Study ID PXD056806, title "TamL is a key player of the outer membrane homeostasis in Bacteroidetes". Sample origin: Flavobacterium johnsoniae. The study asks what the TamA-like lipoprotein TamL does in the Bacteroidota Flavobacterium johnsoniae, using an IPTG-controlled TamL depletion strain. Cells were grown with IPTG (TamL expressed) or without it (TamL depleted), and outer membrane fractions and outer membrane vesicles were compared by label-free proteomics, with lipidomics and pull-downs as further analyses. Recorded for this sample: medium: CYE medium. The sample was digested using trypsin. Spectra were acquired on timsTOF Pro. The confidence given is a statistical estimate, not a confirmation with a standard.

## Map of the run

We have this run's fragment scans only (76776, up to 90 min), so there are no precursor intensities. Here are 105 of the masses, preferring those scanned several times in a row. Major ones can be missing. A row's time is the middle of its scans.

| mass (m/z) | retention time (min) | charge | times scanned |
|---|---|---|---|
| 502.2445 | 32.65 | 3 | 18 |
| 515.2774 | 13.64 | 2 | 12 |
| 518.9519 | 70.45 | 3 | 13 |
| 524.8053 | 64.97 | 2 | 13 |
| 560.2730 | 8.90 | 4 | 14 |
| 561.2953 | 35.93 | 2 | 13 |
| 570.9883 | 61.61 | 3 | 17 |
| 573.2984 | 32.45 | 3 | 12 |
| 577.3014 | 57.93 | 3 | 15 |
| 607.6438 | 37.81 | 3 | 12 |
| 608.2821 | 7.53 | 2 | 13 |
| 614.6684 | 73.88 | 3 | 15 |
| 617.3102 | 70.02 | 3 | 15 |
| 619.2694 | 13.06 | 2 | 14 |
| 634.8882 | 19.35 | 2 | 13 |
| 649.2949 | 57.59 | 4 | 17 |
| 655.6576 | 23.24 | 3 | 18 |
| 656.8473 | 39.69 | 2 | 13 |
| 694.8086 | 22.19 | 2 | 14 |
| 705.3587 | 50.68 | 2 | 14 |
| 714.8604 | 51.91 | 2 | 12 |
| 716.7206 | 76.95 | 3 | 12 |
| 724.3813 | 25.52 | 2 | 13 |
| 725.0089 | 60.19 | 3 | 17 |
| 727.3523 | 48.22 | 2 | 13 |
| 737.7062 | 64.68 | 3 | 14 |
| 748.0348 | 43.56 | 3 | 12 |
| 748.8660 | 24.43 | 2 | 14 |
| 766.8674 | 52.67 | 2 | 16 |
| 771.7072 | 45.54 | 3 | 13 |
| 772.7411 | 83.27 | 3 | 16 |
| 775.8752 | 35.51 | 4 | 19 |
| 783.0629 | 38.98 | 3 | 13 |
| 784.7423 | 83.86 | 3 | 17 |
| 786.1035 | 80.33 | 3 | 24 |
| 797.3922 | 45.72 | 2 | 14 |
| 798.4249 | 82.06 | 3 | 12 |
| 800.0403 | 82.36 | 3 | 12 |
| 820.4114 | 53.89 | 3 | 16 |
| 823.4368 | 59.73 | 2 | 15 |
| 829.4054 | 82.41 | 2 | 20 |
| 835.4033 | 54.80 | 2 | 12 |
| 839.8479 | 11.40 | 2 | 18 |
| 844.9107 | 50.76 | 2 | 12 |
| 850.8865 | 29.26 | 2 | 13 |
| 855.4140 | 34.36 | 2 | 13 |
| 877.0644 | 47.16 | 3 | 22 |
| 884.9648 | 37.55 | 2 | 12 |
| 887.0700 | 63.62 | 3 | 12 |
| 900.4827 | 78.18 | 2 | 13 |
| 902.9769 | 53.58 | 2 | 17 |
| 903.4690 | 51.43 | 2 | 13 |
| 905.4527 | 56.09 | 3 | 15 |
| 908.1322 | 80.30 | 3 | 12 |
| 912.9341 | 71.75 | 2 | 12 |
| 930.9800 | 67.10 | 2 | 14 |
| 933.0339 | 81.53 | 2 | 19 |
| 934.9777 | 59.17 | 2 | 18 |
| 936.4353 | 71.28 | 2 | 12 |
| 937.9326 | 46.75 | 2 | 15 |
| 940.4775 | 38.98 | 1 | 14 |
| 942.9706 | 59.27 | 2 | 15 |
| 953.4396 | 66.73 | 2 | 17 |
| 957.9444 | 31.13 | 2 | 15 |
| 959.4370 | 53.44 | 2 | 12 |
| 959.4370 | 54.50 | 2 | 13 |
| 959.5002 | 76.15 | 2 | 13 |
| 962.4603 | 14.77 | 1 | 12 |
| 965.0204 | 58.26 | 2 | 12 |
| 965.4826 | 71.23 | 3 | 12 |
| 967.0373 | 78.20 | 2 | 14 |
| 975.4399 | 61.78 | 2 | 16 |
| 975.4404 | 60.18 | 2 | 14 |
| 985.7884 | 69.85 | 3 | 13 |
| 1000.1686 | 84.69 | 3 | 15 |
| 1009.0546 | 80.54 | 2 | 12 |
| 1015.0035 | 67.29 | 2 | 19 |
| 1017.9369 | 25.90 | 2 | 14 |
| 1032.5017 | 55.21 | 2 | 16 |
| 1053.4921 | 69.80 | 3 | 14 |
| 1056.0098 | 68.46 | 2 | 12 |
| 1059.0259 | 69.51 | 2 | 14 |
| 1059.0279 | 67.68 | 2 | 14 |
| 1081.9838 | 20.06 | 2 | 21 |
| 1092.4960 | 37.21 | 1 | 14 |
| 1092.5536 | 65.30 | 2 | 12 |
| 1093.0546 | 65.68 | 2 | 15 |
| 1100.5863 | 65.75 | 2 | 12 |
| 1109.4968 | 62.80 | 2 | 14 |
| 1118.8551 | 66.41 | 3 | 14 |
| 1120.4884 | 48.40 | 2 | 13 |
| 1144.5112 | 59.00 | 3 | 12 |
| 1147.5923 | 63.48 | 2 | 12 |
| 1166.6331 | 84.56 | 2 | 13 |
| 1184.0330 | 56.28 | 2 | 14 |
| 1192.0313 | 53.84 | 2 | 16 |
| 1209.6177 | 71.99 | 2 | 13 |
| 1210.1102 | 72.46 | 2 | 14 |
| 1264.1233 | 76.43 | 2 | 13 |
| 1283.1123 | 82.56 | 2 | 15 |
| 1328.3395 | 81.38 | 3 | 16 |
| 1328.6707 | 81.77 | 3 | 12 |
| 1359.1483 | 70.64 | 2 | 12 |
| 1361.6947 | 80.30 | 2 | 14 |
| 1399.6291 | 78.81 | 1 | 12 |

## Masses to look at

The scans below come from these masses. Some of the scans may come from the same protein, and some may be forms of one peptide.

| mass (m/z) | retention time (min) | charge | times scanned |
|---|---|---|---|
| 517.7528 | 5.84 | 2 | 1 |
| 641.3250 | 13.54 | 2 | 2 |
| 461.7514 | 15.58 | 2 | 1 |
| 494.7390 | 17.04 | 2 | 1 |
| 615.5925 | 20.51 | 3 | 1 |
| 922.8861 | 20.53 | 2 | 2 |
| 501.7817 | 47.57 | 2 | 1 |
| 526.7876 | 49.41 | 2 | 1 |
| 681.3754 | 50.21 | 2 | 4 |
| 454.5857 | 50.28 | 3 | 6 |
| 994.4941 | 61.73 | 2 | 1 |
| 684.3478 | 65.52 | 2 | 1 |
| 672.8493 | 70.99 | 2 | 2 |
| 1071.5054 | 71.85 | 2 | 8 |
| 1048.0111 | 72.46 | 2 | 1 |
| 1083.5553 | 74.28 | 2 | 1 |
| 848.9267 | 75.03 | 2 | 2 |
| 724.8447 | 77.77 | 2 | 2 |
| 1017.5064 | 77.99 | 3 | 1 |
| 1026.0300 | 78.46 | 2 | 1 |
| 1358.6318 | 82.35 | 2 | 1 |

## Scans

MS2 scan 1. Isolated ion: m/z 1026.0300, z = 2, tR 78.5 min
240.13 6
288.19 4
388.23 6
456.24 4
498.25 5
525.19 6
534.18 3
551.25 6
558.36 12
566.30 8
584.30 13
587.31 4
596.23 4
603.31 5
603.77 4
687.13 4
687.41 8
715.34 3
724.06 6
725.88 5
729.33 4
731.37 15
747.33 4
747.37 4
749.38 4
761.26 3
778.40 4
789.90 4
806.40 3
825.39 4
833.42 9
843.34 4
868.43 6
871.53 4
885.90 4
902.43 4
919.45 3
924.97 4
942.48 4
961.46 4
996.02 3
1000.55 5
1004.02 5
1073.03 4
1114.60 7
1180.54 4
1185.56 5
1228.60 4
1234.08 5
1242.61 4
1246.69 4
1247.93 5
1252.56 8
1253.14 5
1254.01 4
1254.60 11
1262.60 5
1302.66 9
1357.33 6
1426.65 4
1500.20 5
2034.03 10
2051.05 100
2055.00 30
Marked peaks: y5 at 558.36, y6 +E at 687.41, y8 +AL at 871.53, y9 +E at 1000.55, y10 +N at 1114.60, y12 +GM at 1302.66, y16(2+) at 868.43, y17(2+) +I at 924.97, b7 at 749.38, b8 +G at 806.40, b11 +MNE at 1180.54, y11-17 at 1228.60, b5-18 at 456.24, b6-18 at 584.30, b7-18 at 731.37, b9-18 at 919.45, a3 at 288.19, a8 at 778.40, p at 2051.05
Shortlist:
- TTIASQFGMNEALEQLGIK: 0.99

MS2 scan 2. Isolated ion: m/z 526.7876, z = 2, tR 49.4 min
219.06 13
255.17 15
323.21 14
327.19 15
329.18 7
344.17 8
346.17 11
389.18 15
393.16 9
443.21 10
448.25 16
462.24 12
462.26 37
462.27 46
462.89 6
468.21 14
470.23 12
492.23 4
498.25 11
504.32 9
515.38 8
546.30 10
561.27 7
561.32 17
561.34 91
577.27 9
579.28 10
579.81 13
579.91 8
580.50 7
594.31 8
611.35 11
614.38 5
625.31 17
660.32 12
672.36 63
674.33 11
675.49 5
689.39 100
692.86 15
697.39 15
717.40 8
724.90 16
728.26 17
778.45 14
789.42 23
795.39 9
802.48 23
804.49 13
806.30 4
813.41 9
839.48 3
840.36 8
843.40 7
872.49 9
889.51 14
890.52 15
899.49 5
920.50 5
Marked peaks: y4 at 462.27, y5 +V at 561.34, y6 +Q at 689.39, y7 +L at 802.48, y8 +S at 889.51, y6-17 at 672.36, y8-17 at 872.49, b6-18 at 660.32, int SLQ at 329.18
Shortlist:
- YSLQVSISR: 0.99

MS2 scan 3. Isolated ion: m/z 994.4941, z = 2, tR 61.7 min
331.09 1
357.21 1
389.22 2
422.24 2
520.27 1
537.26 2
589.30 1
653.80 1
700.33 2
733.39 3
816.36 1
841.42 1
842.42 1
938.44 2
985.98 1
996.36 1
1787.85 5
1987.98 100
Marked peaks: y4 at 422.24, y5 +D at 537.26, y6 +Y at 700.33, b3 +IKD at 357.21, b4 +Y at 520.27, b6 +NV at 733.39, p-17(2+) at 985.98, p at 1987.98
Shortlist:
- IKDYNVGNIGVDYDFGAK: 0.90

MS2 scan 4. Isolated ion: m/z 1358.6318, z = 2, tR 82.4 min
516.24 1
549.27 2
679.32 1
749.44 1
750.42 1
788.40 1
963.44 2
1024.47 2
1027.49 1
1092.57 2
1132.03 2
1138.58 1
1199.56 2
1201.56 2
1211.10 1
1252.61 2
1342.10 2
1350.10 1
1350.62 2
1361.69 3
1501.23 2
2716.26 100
Marked peaks: y7 at 749.44, y9 +C(+57.02)D at 1024.47, y11 +DI at 1252.61, b9 at 963.44, p-17(2+) at 1350.10, p at 2716.26
Shortlist:
- SLQEGYGEVQEMIDIC(+57.02)DFAVGLSR: 0.60

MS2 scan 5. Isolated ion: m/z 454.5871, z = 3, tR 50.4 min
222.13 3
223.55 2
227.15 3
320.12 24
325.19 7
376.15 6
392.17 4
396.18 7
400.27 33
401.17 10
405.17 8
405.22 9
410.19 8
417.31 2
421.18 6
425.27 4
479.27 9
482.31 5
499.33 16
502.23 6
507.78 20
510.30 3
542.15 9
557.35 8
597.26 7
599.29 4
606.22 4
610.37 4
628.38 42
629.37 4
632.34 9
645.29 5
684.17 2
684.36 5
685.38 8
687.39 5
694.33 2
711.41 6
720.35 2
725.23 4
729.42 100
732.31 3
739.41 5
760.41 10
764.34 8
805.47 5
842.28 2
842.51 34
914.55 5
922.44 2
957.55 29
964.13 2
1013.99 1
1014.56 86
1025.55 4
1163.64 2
Marked peaks: y5 at 687.39, y7 +RN at 957.55, y7(2+) at 479.27, y8 +G at 1014.56, y8(2+) at 507.78, b4 at 405.22
Shortlist:
- ALYGRNLENRR: 0.70

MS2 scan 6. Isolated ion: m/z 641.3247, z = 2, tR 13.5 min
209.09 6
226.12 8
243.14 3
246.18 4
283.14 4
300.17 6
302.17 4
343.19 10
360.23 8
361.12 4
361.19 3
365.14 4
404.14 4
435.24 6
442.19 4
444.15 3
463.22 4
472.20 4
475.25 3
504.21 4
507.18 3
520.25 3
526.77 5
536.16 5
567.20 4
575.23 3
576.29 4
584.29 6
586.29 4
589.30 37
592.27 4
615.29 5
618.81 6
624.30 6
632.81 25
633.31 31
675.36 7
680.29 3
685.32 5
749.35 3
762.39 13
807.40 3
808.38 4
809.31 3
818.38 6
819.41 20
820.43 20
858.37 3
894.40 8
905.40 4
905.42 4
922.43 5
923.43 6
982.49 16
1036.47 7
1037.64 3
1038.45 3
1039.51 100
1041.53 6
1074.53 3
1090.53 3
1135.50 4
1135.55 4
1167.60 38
Marked peaks: y2 +VK at 246.18, y3 +N at 360.23, y4 +D at 475.25, y6 +SI at 675.36, y7 +S at 762.39, y8 +G at 819.41, y9 +Y at 982.49, y10 +G at 1039.51, y11 +K at 1167.60, b2 +NK at 243.14, b3 +G at 300.17, b4 +Y at 463.22, b5 +G at 520.25, b8 +SSI at 807.40, b9 +D at 922.43, b10 +N at 1036.47, b11 +V at 1135.55, y3-17 at 343.19, b2-17 at 226.12, b3-17 at 283.14, b9-17 at 905.40, a4 at 435.24, p-17(2+) at 632.81, int GYGS at 365.14, p-17(2+) M+1 at 633.31, b9 M+1 at 923.43
Shortlist:
- NKGYGSSIDNVK: 0.99

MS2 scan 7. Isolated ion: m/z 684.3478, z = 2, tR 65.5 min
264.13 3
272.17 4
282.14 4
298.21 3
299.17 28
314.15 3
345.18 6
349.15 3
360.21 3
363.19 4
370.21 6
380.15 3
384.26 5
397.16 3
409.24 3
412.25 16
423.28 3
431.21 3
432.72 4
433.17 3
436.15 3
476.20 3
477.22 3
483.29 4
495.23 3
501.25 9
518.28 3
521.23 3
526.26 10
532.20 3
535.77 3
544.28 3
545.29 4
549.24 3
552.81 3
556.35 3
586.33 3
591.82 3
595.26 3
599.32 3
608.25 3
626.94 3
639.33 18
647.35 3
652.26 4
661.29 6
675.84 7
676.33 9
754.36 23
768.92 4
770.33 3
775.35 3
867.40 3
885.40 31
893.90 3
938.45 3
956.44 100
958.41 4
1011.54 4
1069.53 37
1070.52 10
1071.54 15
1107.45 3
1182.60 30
Marked peaks: y3 +ESK at 363.19, y4 +Y at 526.26, y5 +L at 639.33, y6 +D at 754.36, y7 +M at 885.40, y8 +A at 956.44, y9 +I at 1069.53, y10 +L at 1182.60, y10(2+) at 591.82, b3 +GQL at 299.17, b4 +I at 412.25, b5 +A at 483.29, y3-18 at 345.18, y7-18 at 867.40, b3-17 at 282.14, a4 at 384.26, p-17(2+) at 675.84, int LIA at 298.21, int YES at 380.15, int DLYE at 521.23, p-17(2+) M+1 at 676.33
Shortlist:
- GQLIAMDLYESK: 0.99

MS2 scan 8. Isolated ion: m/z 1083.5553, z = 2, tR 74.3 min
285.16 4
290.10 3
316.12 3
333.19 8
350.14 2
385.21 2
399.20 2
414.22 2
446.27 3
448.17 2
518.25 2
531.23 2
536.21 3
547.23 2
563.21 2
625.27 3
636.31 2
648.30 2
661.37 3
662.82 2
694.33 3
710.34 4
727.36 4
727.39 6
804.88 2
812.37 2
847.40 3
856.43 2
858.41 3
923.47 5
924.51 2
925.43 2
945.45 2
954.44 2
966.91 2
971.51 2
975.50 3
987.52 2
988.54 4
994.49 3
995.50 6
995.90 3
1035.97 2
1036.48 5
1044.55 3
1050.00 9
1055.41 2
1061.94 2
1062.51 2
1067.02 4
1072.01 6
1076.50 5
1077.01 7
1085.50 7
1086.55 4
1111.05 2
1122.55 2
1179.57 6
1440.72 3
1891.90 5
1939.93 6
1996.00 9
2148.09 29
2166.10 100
Marked peaks: y3 +GTR at 333.19, y4 +I at 446.27, y6 +NT at 661.37, y8 +DF at 923.47, y9 +A at 994.49, y10 +Q at 1122.55, y11 +G at 1179.57, y18 at 1996.00, b3 +GIN at 285.16, b7 at 727.36, b9 +FL at 987.52, b10 +G at 1044.55, b7-17 at 710.34, b8-18 at 856.43, p at 2166.10
Shortlist:
- GININSQFLGQADFNTIGTR: 0.99

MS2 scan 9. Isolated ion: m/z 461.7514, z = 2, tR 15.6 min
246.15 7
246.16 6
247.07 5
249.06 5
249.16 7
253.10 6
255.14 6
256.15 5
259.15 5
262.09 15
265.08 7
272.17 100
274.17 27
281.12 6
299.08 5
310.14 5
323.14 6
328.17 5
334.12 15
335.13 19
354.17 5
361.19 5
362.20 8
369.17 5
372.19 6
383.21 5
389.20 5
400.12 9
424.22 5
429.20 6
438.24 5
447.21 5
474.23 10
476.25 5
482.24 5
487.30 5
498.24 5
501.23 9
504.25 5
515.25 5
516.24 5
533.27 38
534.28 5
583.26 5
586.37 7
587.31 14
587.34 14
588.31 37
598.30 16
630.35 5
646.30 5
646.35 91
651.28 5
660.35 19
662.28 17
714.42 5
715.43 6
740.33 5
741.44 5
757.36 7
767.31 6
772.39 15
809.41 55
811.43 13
Marked peaks: y3 +SQK at 362.20, y4 +N at 476.25, y5 +G at 533.27, y6 +I at 646.35, y7 +Y at 809.41, y5-18 at 515.25, y5-17 at 516.24, a2 at 249.16, int IGNS at 372.19
Shortlist:
- IYIGNSQK: 0.99

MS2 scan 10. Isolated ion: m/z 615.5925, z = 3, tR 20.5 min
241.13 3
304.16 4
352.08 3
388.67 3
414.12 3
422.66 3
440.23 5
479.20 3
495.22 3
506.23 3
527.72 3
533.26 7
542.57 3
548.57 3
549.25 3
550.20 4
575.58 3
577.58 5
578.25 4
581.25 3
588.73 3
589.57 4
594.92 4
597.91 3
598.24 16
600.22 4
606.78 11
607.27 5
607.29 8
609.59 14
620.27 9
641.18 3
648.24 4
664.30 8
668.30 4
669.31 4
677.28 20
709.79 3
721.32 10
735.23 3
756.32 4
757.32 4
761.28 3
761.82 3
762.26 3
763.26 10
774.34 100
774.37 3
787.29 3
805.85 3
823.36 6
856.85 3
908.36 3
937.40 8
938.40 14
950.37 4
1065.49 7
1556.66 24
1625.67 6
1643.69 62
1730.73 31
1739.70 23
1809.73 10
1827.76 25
Marked peaks: y2 +ER at 304.16, y4 +SD at 506.23, y5 +N at 620.27, y6 +G at 677.28, y7 +P at 774.34, y8 +Y at 937.40, y9 +K at 1065.49, y9(2+) at 533.26, y10(2+) +F at 606.78, y11(2+) +D at 664.30, y12(2+) +N at 721.32, y13 +D at 1556.66, y14 +S at 1643.69, y15 +S at 1730.73, y15(3+) at 577.58, b8 at 908.36, y7-18 at 756.32, y7-17 at 757.32, y14-18 at 1625.67, y15-18(2+) at 856.85, b7-18 at 762.26, b7-17 at 763.26, p-18(3+) at 609.59
Shortlist:
- NSSDNDFKYPGNSDER: 0.99

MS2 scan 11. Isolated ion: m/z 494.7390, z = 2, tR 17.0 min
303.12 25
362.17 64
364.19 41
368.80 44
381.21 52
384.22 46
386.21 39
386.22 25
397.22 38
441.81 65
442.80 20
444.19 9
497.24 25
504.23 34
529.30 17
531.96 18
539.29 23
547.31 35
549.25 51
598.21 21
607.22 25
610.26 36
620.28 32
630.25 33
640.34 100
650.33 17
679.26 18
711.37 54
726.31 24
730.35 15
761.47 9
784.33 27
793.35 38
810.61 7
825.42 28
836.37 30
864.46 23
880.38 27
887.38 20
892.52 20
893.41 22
Marked peaks: y3 +SFK at 381.21, y5 +AS at 539.29, y6 +T at 640.34, y7 +A at 711.37, y8 +N at 825.42, y3-17 at 364.19
Shortlist:
- YNATASSFK: 0.99

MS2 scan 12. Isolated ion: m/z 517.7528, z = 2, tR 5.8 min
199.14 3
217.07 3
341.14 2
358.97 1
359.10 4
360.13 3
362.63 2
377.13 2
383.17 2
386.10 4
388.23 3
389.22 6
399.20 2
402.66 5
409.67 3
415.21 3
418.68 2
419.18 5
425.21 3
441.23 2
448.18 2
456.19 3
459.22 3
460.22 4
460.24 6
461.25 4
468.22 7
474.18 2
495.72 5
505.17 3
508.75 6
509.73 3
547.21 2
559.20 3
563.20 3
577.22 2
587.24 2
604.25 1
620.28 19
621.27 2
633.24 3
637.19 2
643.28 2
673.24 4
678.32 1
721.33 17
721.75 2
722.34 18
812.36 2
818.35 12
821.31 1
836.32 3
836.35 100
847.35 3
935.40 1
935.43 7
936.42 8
Marked peaks: y5 at 389.22, y7 +C(+57.02)A at 620.28, y8 +T at 721.33, y9 +D at 836.35, y9(2+) at 418.68, y10 +V at 935.43, y10(2+) at 468.22, b2 +VV at 199.14, b4 +DT at 415.21, y9-18 at 818.35, y9-18(2+) at 409.67, y10-18(2+) at 459.22, p-18(2+) at 508.75
Shortlist:
- VVDTC(+57.02)AGAGGK: 0.99

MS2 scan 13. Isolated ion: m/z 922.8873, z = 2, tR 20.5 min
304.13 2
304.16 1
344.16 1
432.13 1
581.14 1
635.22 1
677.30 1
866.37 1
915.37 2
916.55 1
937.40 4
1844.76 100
Same neutral mass as scan 10, at another charge and at about the same time. Shared peaks include that scan's y2, y6 and y8.
Marked peaks: y2 +ER at 304.16, y6 at 677.30, y8 +YP at 937.40, p at 1844.76
Shortlist:
- NSSDNDFKYPGNSDER: 0.60

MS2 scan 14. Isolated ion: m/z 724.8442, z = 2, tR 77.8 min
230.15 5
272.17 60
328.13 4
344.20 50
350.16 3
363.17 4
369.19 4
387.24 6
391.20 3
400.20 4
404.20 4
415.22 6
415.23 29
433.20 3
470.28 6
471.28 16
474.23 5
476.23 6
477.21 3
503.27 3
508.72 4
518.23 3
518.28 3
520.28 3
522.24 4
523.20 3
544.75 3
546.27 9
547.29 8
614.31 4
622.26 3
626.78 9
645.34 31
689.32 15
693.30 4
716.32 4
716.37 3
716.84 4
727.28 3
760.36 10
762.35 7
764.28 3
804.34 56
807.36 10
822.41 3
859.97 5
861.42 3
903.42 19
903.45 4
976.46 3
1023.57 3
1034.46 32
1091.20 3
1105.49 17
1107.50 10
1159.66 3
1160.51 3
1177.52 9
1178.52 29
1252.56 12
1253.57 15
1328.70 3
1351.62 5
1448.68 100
Marked peaks: y6 at 760.36, y7 +T at 861.42, y8 +D at 976.46, y9 +E at 1105.49, b3 +TNK at 344.20, b6 +EDT at 689.32, p-17(2+) at 716.32, p at 1448.68
Shortlist:
- TNKEDTIGYHDR: 0.90

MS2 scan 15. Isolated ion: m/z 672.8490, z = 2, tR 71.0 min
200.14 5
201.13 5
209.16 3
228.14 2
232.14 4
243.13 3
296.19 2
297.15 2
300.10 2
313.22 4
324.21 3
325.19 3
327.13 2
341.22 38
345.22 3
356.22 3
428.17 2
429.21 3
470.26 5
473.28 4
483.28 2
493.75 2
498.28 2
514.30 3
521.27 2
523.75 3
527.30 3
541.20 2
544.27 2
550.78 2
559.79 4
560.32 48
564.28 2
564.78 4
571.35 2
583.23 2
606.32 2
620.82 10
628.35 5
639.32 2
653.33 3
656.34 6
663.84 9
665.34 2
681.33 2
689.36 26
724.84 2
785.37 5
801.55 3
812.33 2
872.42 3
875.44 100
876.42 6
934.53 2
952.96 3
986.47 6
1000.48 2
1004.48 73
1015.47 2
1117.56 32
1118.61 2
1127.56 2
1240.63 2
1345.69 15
Marked peaks: y2 +GR at 232.14, y3 +L at 345.22, y4 +Q at 473.28, y5 +S at 560.32, y6 +E at 689.36, y7 +W at 875.44, y8 +E at 1004.48, y9 +L at 1117.56, b2 +NL at 228.14, b3 +L at 341.22, b4 +E at 470.26, b5 +W at 656.34, b6 +E at 785.37, b7 +S at 872.42, b8 +Q at 1000.48, y7-18(2+) at 429.21, y8-18 at 986.47, y8-18(2+) at 493.75, b5-17 at 639.32, a2 at 200.14, a3 at 313.22, a5 at 628.35, p-18(2+) at 663.84, int LLE at 356.22
Shortlist:
- NLLEWESQLGR: 0.99

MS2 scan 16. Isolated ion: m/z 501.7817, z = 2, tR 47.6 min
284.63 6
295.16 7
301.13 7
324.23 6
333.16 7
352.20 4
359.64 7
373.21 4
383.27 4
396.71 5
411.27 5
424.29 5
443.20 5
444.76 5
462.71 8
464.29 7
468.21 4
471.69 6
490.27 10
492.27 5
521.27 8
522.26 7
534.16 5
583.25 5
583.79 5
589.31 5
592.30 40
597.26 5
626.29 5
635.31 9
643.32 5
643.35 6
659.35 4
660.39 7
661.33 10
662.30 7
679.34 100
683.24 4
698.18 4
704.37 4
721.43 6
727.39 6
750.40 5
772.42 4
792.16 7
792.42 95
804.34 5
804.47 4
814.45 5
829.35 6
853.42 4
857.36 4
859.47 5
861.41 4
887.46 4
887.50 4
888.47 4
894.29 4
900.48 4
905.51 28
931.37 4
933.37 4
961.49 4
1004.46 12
Marked peaks: y5 at 521.27, y6 +A at 592.30, y7 +S at 679.34, y8 +I at 792.42, y8(2+) at 396.71, y9 +L at 905.51, b3 +PLI at 324.23, b4 +S at 411.27, b8 at 727.39, y7-18 at 661.33, y9-18 at 887.50, y9-17 at 888.47, b5-18 at 464.29, a4 at 383.27, int ISAT at 373.21
Shortlist:
- PLISATGSTR: 0.99

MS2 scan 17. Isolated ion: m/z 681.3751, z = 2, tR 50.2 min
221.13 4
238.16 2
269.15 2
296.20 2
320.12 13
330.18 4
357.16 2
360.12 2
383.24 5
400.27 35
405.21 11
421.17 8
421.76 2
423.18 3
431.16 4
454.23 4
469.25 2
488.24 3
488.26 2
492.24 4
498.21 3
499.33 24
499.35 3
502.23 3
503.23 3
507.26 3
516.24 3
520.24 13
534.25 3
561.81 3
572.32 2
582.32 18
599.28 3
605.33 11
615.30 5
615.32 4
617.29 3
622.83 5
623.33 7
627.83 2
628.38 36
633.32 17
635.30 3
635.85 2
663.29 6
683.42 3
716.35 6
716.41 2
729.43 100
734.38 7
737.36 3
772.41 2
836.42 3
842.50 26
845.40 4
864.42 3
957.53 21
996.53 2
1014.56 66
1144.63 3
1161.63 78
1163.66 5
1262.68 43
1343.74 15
Marked peaks: y7 at 957.53, y8 +G at 1014.56, b4 at 405.21, y8-18 at 996.53, b3-18 at 330.18, b9-18(2+) at 507.26
Shortlist:
- ALYGRNLENRR: 0.60

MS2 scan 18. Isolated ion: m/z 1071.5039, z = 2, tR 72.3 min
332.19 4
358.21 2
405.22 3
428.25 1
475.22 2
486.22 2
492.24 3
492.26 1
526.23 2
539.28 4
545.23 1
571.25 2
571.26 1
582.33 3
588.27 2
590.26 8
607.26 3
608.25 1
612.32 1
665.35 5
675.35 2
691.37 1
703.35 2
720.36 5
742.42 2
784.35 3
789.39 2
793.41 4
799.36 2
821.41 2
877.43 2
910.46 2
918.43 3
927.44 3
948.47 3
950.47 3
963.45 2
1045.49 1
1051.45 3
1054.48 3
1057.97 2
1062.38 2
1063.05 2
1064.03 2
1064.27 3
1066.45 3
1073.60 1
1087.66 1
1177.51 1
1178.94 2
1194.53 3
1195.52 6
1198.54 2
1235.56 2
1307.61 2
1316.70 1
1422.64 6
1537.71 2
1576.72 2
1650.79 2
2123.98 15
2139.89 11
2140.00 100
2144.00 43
Marked peaks: nothing assigned
Shortlist: unknown

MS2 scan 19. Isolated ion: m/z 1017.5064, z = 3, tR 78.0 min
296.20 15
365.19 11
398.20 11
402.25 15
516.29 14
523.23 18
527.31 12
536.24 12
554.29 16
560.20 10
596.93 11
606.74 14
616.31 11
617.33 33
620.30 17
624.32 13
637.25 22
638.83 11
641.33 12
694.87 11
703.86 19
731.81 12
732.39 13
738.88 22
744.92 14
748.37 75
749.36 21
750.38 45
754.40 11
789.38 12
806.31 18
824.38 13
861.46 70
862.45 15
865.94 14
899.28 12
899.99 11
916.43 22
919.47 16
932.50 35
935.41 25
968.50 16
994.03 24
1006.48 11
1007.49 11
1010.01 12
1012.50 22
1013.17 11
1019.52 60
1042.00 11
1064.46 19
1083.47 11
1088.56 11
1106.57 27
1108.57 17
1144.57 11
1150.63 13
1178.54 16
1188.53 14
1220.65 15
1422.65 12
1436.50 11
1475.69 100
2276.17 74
Marked peaks: y3 +NLR at 402.25, y4 +N at 516.29, y5 +T at 617.33, y6 +M at 748.37, y7 +I at 861.46, y8 +A at 932.50, y9 +S at 1019.52, y10 +S at 1106.57, y12(2+) +GL at 638.83, y19(2+) at 994.03, b6 at 637.25, b9 +NAI at 935.41, b10 +E at 1064.46, y10-18 at 1088.56
Shortlist:
- YSGDVDNAIELQNGVAQGLSSAIMTNNLR: 0.90

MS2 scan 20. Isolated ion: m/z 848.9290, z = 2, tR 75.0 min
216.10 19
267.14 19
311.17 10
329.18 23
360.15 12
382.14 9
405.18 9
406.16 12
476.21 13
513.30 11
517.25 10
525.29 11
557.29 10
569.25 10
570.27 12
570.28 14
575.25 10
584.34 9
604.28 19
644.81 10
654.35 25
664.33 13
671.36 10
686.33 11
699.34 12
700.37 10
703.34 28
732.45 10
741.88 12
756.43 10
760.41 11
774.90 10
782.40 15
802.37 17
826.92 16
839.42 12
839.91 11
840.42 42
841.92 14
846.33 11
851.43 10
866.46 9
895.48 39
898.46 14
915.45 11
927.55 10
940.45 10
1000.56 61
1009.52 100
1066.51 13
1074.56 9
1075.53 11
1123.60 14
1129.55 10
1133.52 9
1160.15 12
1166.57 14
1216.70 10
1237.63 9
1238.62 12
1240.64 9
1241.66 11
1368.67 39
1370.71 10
Marked peaks: y6 at 782.40, y7 +I at 895.48, y8 +N at 1009.52, y10 +DL at 1237.63, y11 +M at 1368.67, b2 +NT at 216.10, b3 +L at 329.18, b5 +MD at 575.25, b7 +LN at 802.37, b8 +I at 915.45, b3-18 at 311.17, p-18(2+) at 839.91, p-17(2+) at 840.42
Shortlist:
- NTLMDLNIETEYLK: 0.99

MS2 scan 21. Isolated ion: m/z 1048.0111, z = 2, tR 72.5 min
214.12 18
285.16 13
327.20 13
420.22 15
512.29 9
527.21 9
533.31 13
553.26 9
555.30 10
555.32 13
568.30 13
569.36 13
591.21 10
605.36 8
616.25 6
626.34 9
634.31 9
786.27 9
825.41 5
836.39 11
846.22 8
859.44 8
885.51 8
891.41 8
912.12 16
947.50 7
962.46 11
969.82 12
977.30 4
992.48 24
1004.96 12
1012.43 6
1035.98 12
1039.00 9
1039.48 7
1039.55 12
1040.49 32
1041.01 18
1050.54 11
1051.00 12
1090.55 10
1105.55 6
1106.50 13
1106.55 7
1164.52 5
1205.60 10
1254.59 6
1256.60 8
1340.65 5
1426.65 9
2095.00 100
Marked peaks: y3 +C(+57.02)IK at 420.22, y4 +I at 533.31, y8 at 891.41, y10(2+) +DV at 553.26, y13 +SSF at 1426.65, b2 +NV at 214.12, b3 +L at 327.20, b5 +VE at 555.32, b8-18 at 825.41, p-18(2+) at 1039.00, p-17(2+) at 1039.48, p at 2095.00
Shortlist:
- NVLVENSSFDVGDDAIC(+57.02)IK: 0.90

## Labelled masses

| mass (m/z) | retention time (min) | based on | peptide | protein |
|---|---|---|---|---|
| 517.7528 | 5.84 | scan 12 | VVDTC(+57.02)AGAGGK | 16S rRNA (Cytosine967-C5)-methyltransferase (A0A1M5J1I5) |
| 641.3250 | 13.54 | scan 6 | NKGYGSSIDNVK | TonB-dependent receptor (A5FNU5) |
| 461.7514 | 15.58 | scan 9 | IYIGNSQK | Arsenate reductase (A0A1M6P344) |
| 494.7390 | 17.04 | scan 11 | YNATASSFK | Lipoprotein (A0A1M5NWZ3) |
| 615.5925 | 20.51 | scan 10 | NSSDNDFKYPGNSDER | TonB-dependent receptor (A5FNU5) |
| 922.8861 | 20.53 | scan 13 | NSSDNDFKYPGNSDER (uncertain) | TonB-dependent receptor (A5FNU5), if the peptide is right |
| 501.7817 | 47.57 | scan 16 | PLISATGSTR | aldehyde dehydrogenase (NAD(+)) (A0A1M6QA88) |
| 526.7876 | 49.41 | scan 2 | YSLQVSISR | TonB-dependent receptor (A5FNU5) |
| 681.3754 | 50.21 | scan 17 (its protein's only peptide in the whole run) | ALYGRNLENRR (uncertain) | Curli production assembly/transport component CsgG (A0A1J7CIJ0), if the peptide is right (rests on one peptide) |
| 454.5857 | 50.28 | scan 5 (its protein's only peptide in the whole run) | ALYGRNLENRR (uncertain) | Curli production assembly/transport component CsgG (A0A1J7CIJ0), if the peptide is right (rests on one peptide) |
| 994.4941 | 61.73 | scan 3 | IKDYNVGNIGVDYDFGAK | TonB-dependent receptor (A5FNU5) |
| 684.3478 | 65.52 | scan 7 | GQLIAMDLYESK | 16S rRNA (Cytosine967-C5)-methyltransferase (A0A1M5J1I5) |
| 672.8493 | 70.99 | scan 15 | NLLEWESQLGR | TonB-dependent receptor (A5FNU5) |
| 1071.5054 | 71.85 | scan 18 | unassigned | - |
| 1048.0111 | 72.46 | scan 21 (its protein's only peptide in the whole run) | NVLVENSSFDVGDDAIC(+57.02)IK | Polygalacturonase-like protein Glycoside hydrolase family 28 (A5FCE9) (rests on one peptide) |
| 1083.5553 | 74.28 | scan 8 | GININSQFLGQADFNTIGTR | TonB-dependent receptor (A5FNU5) |
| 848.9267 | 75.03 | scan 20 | NTLMDLNIETEYLK | 16S rRNA (Cytosine967-C5)-methyltransferase (A0A1M5J1I5) |
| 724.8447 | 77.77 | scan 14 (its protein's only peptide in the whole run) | TNKEDTIGYHDR | Lipoprotein (A0A1M5HGW1) (rests on one peptide) |
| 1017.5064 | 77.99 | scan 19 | YSGDVDNAIELQNGVAQGLSSAIMTNNLR | aldehyde dehydrogenase (NAD(+)) (A0A1M6QA88) |
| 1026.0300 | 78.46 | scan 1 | TTIASQFGMNEALEQLGIK | aldehyde dehydrogenase (NAD(+)) (A0A1M6QA88) |
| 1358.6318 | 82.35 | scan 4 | SLQEGYGEVQEMIDIC(+57.02)DFAVGLSR (uncertain) | aldehyde dehydrogenase (NAD(+)) (A0A1M6QA88), if the peptide is right |

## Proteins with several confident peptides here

- Scans 1, 16 and 19: 3 peptides of aldehyde dehydrogenase (NAD(+)) (SAMN05444388_101725, A0A1M6QA88). These scans cover residues 2-20, 241-250 and 414-442 of its 517 residues. Scan 4 may belong here too.
- Scans 2, 3, 6, 8, 10 and 15: 6 peptides of TonB-dependent receptor (Fjoh_0091, A5FNU5). These scans cover residues 88-107, 171-195, 252-262, 320-331 and 552-569 of its 607 residues. Scan 13 may belong here too.
- Scans 7, 12 and 20: 3 peptides of 16S rRNA (Cytosine967-C5)-methyltransferase (SAMN05444388_102336, A0A1M5J1I5). These scans cover residues 168-181, 228-238 and 250-261 of its 404 residues.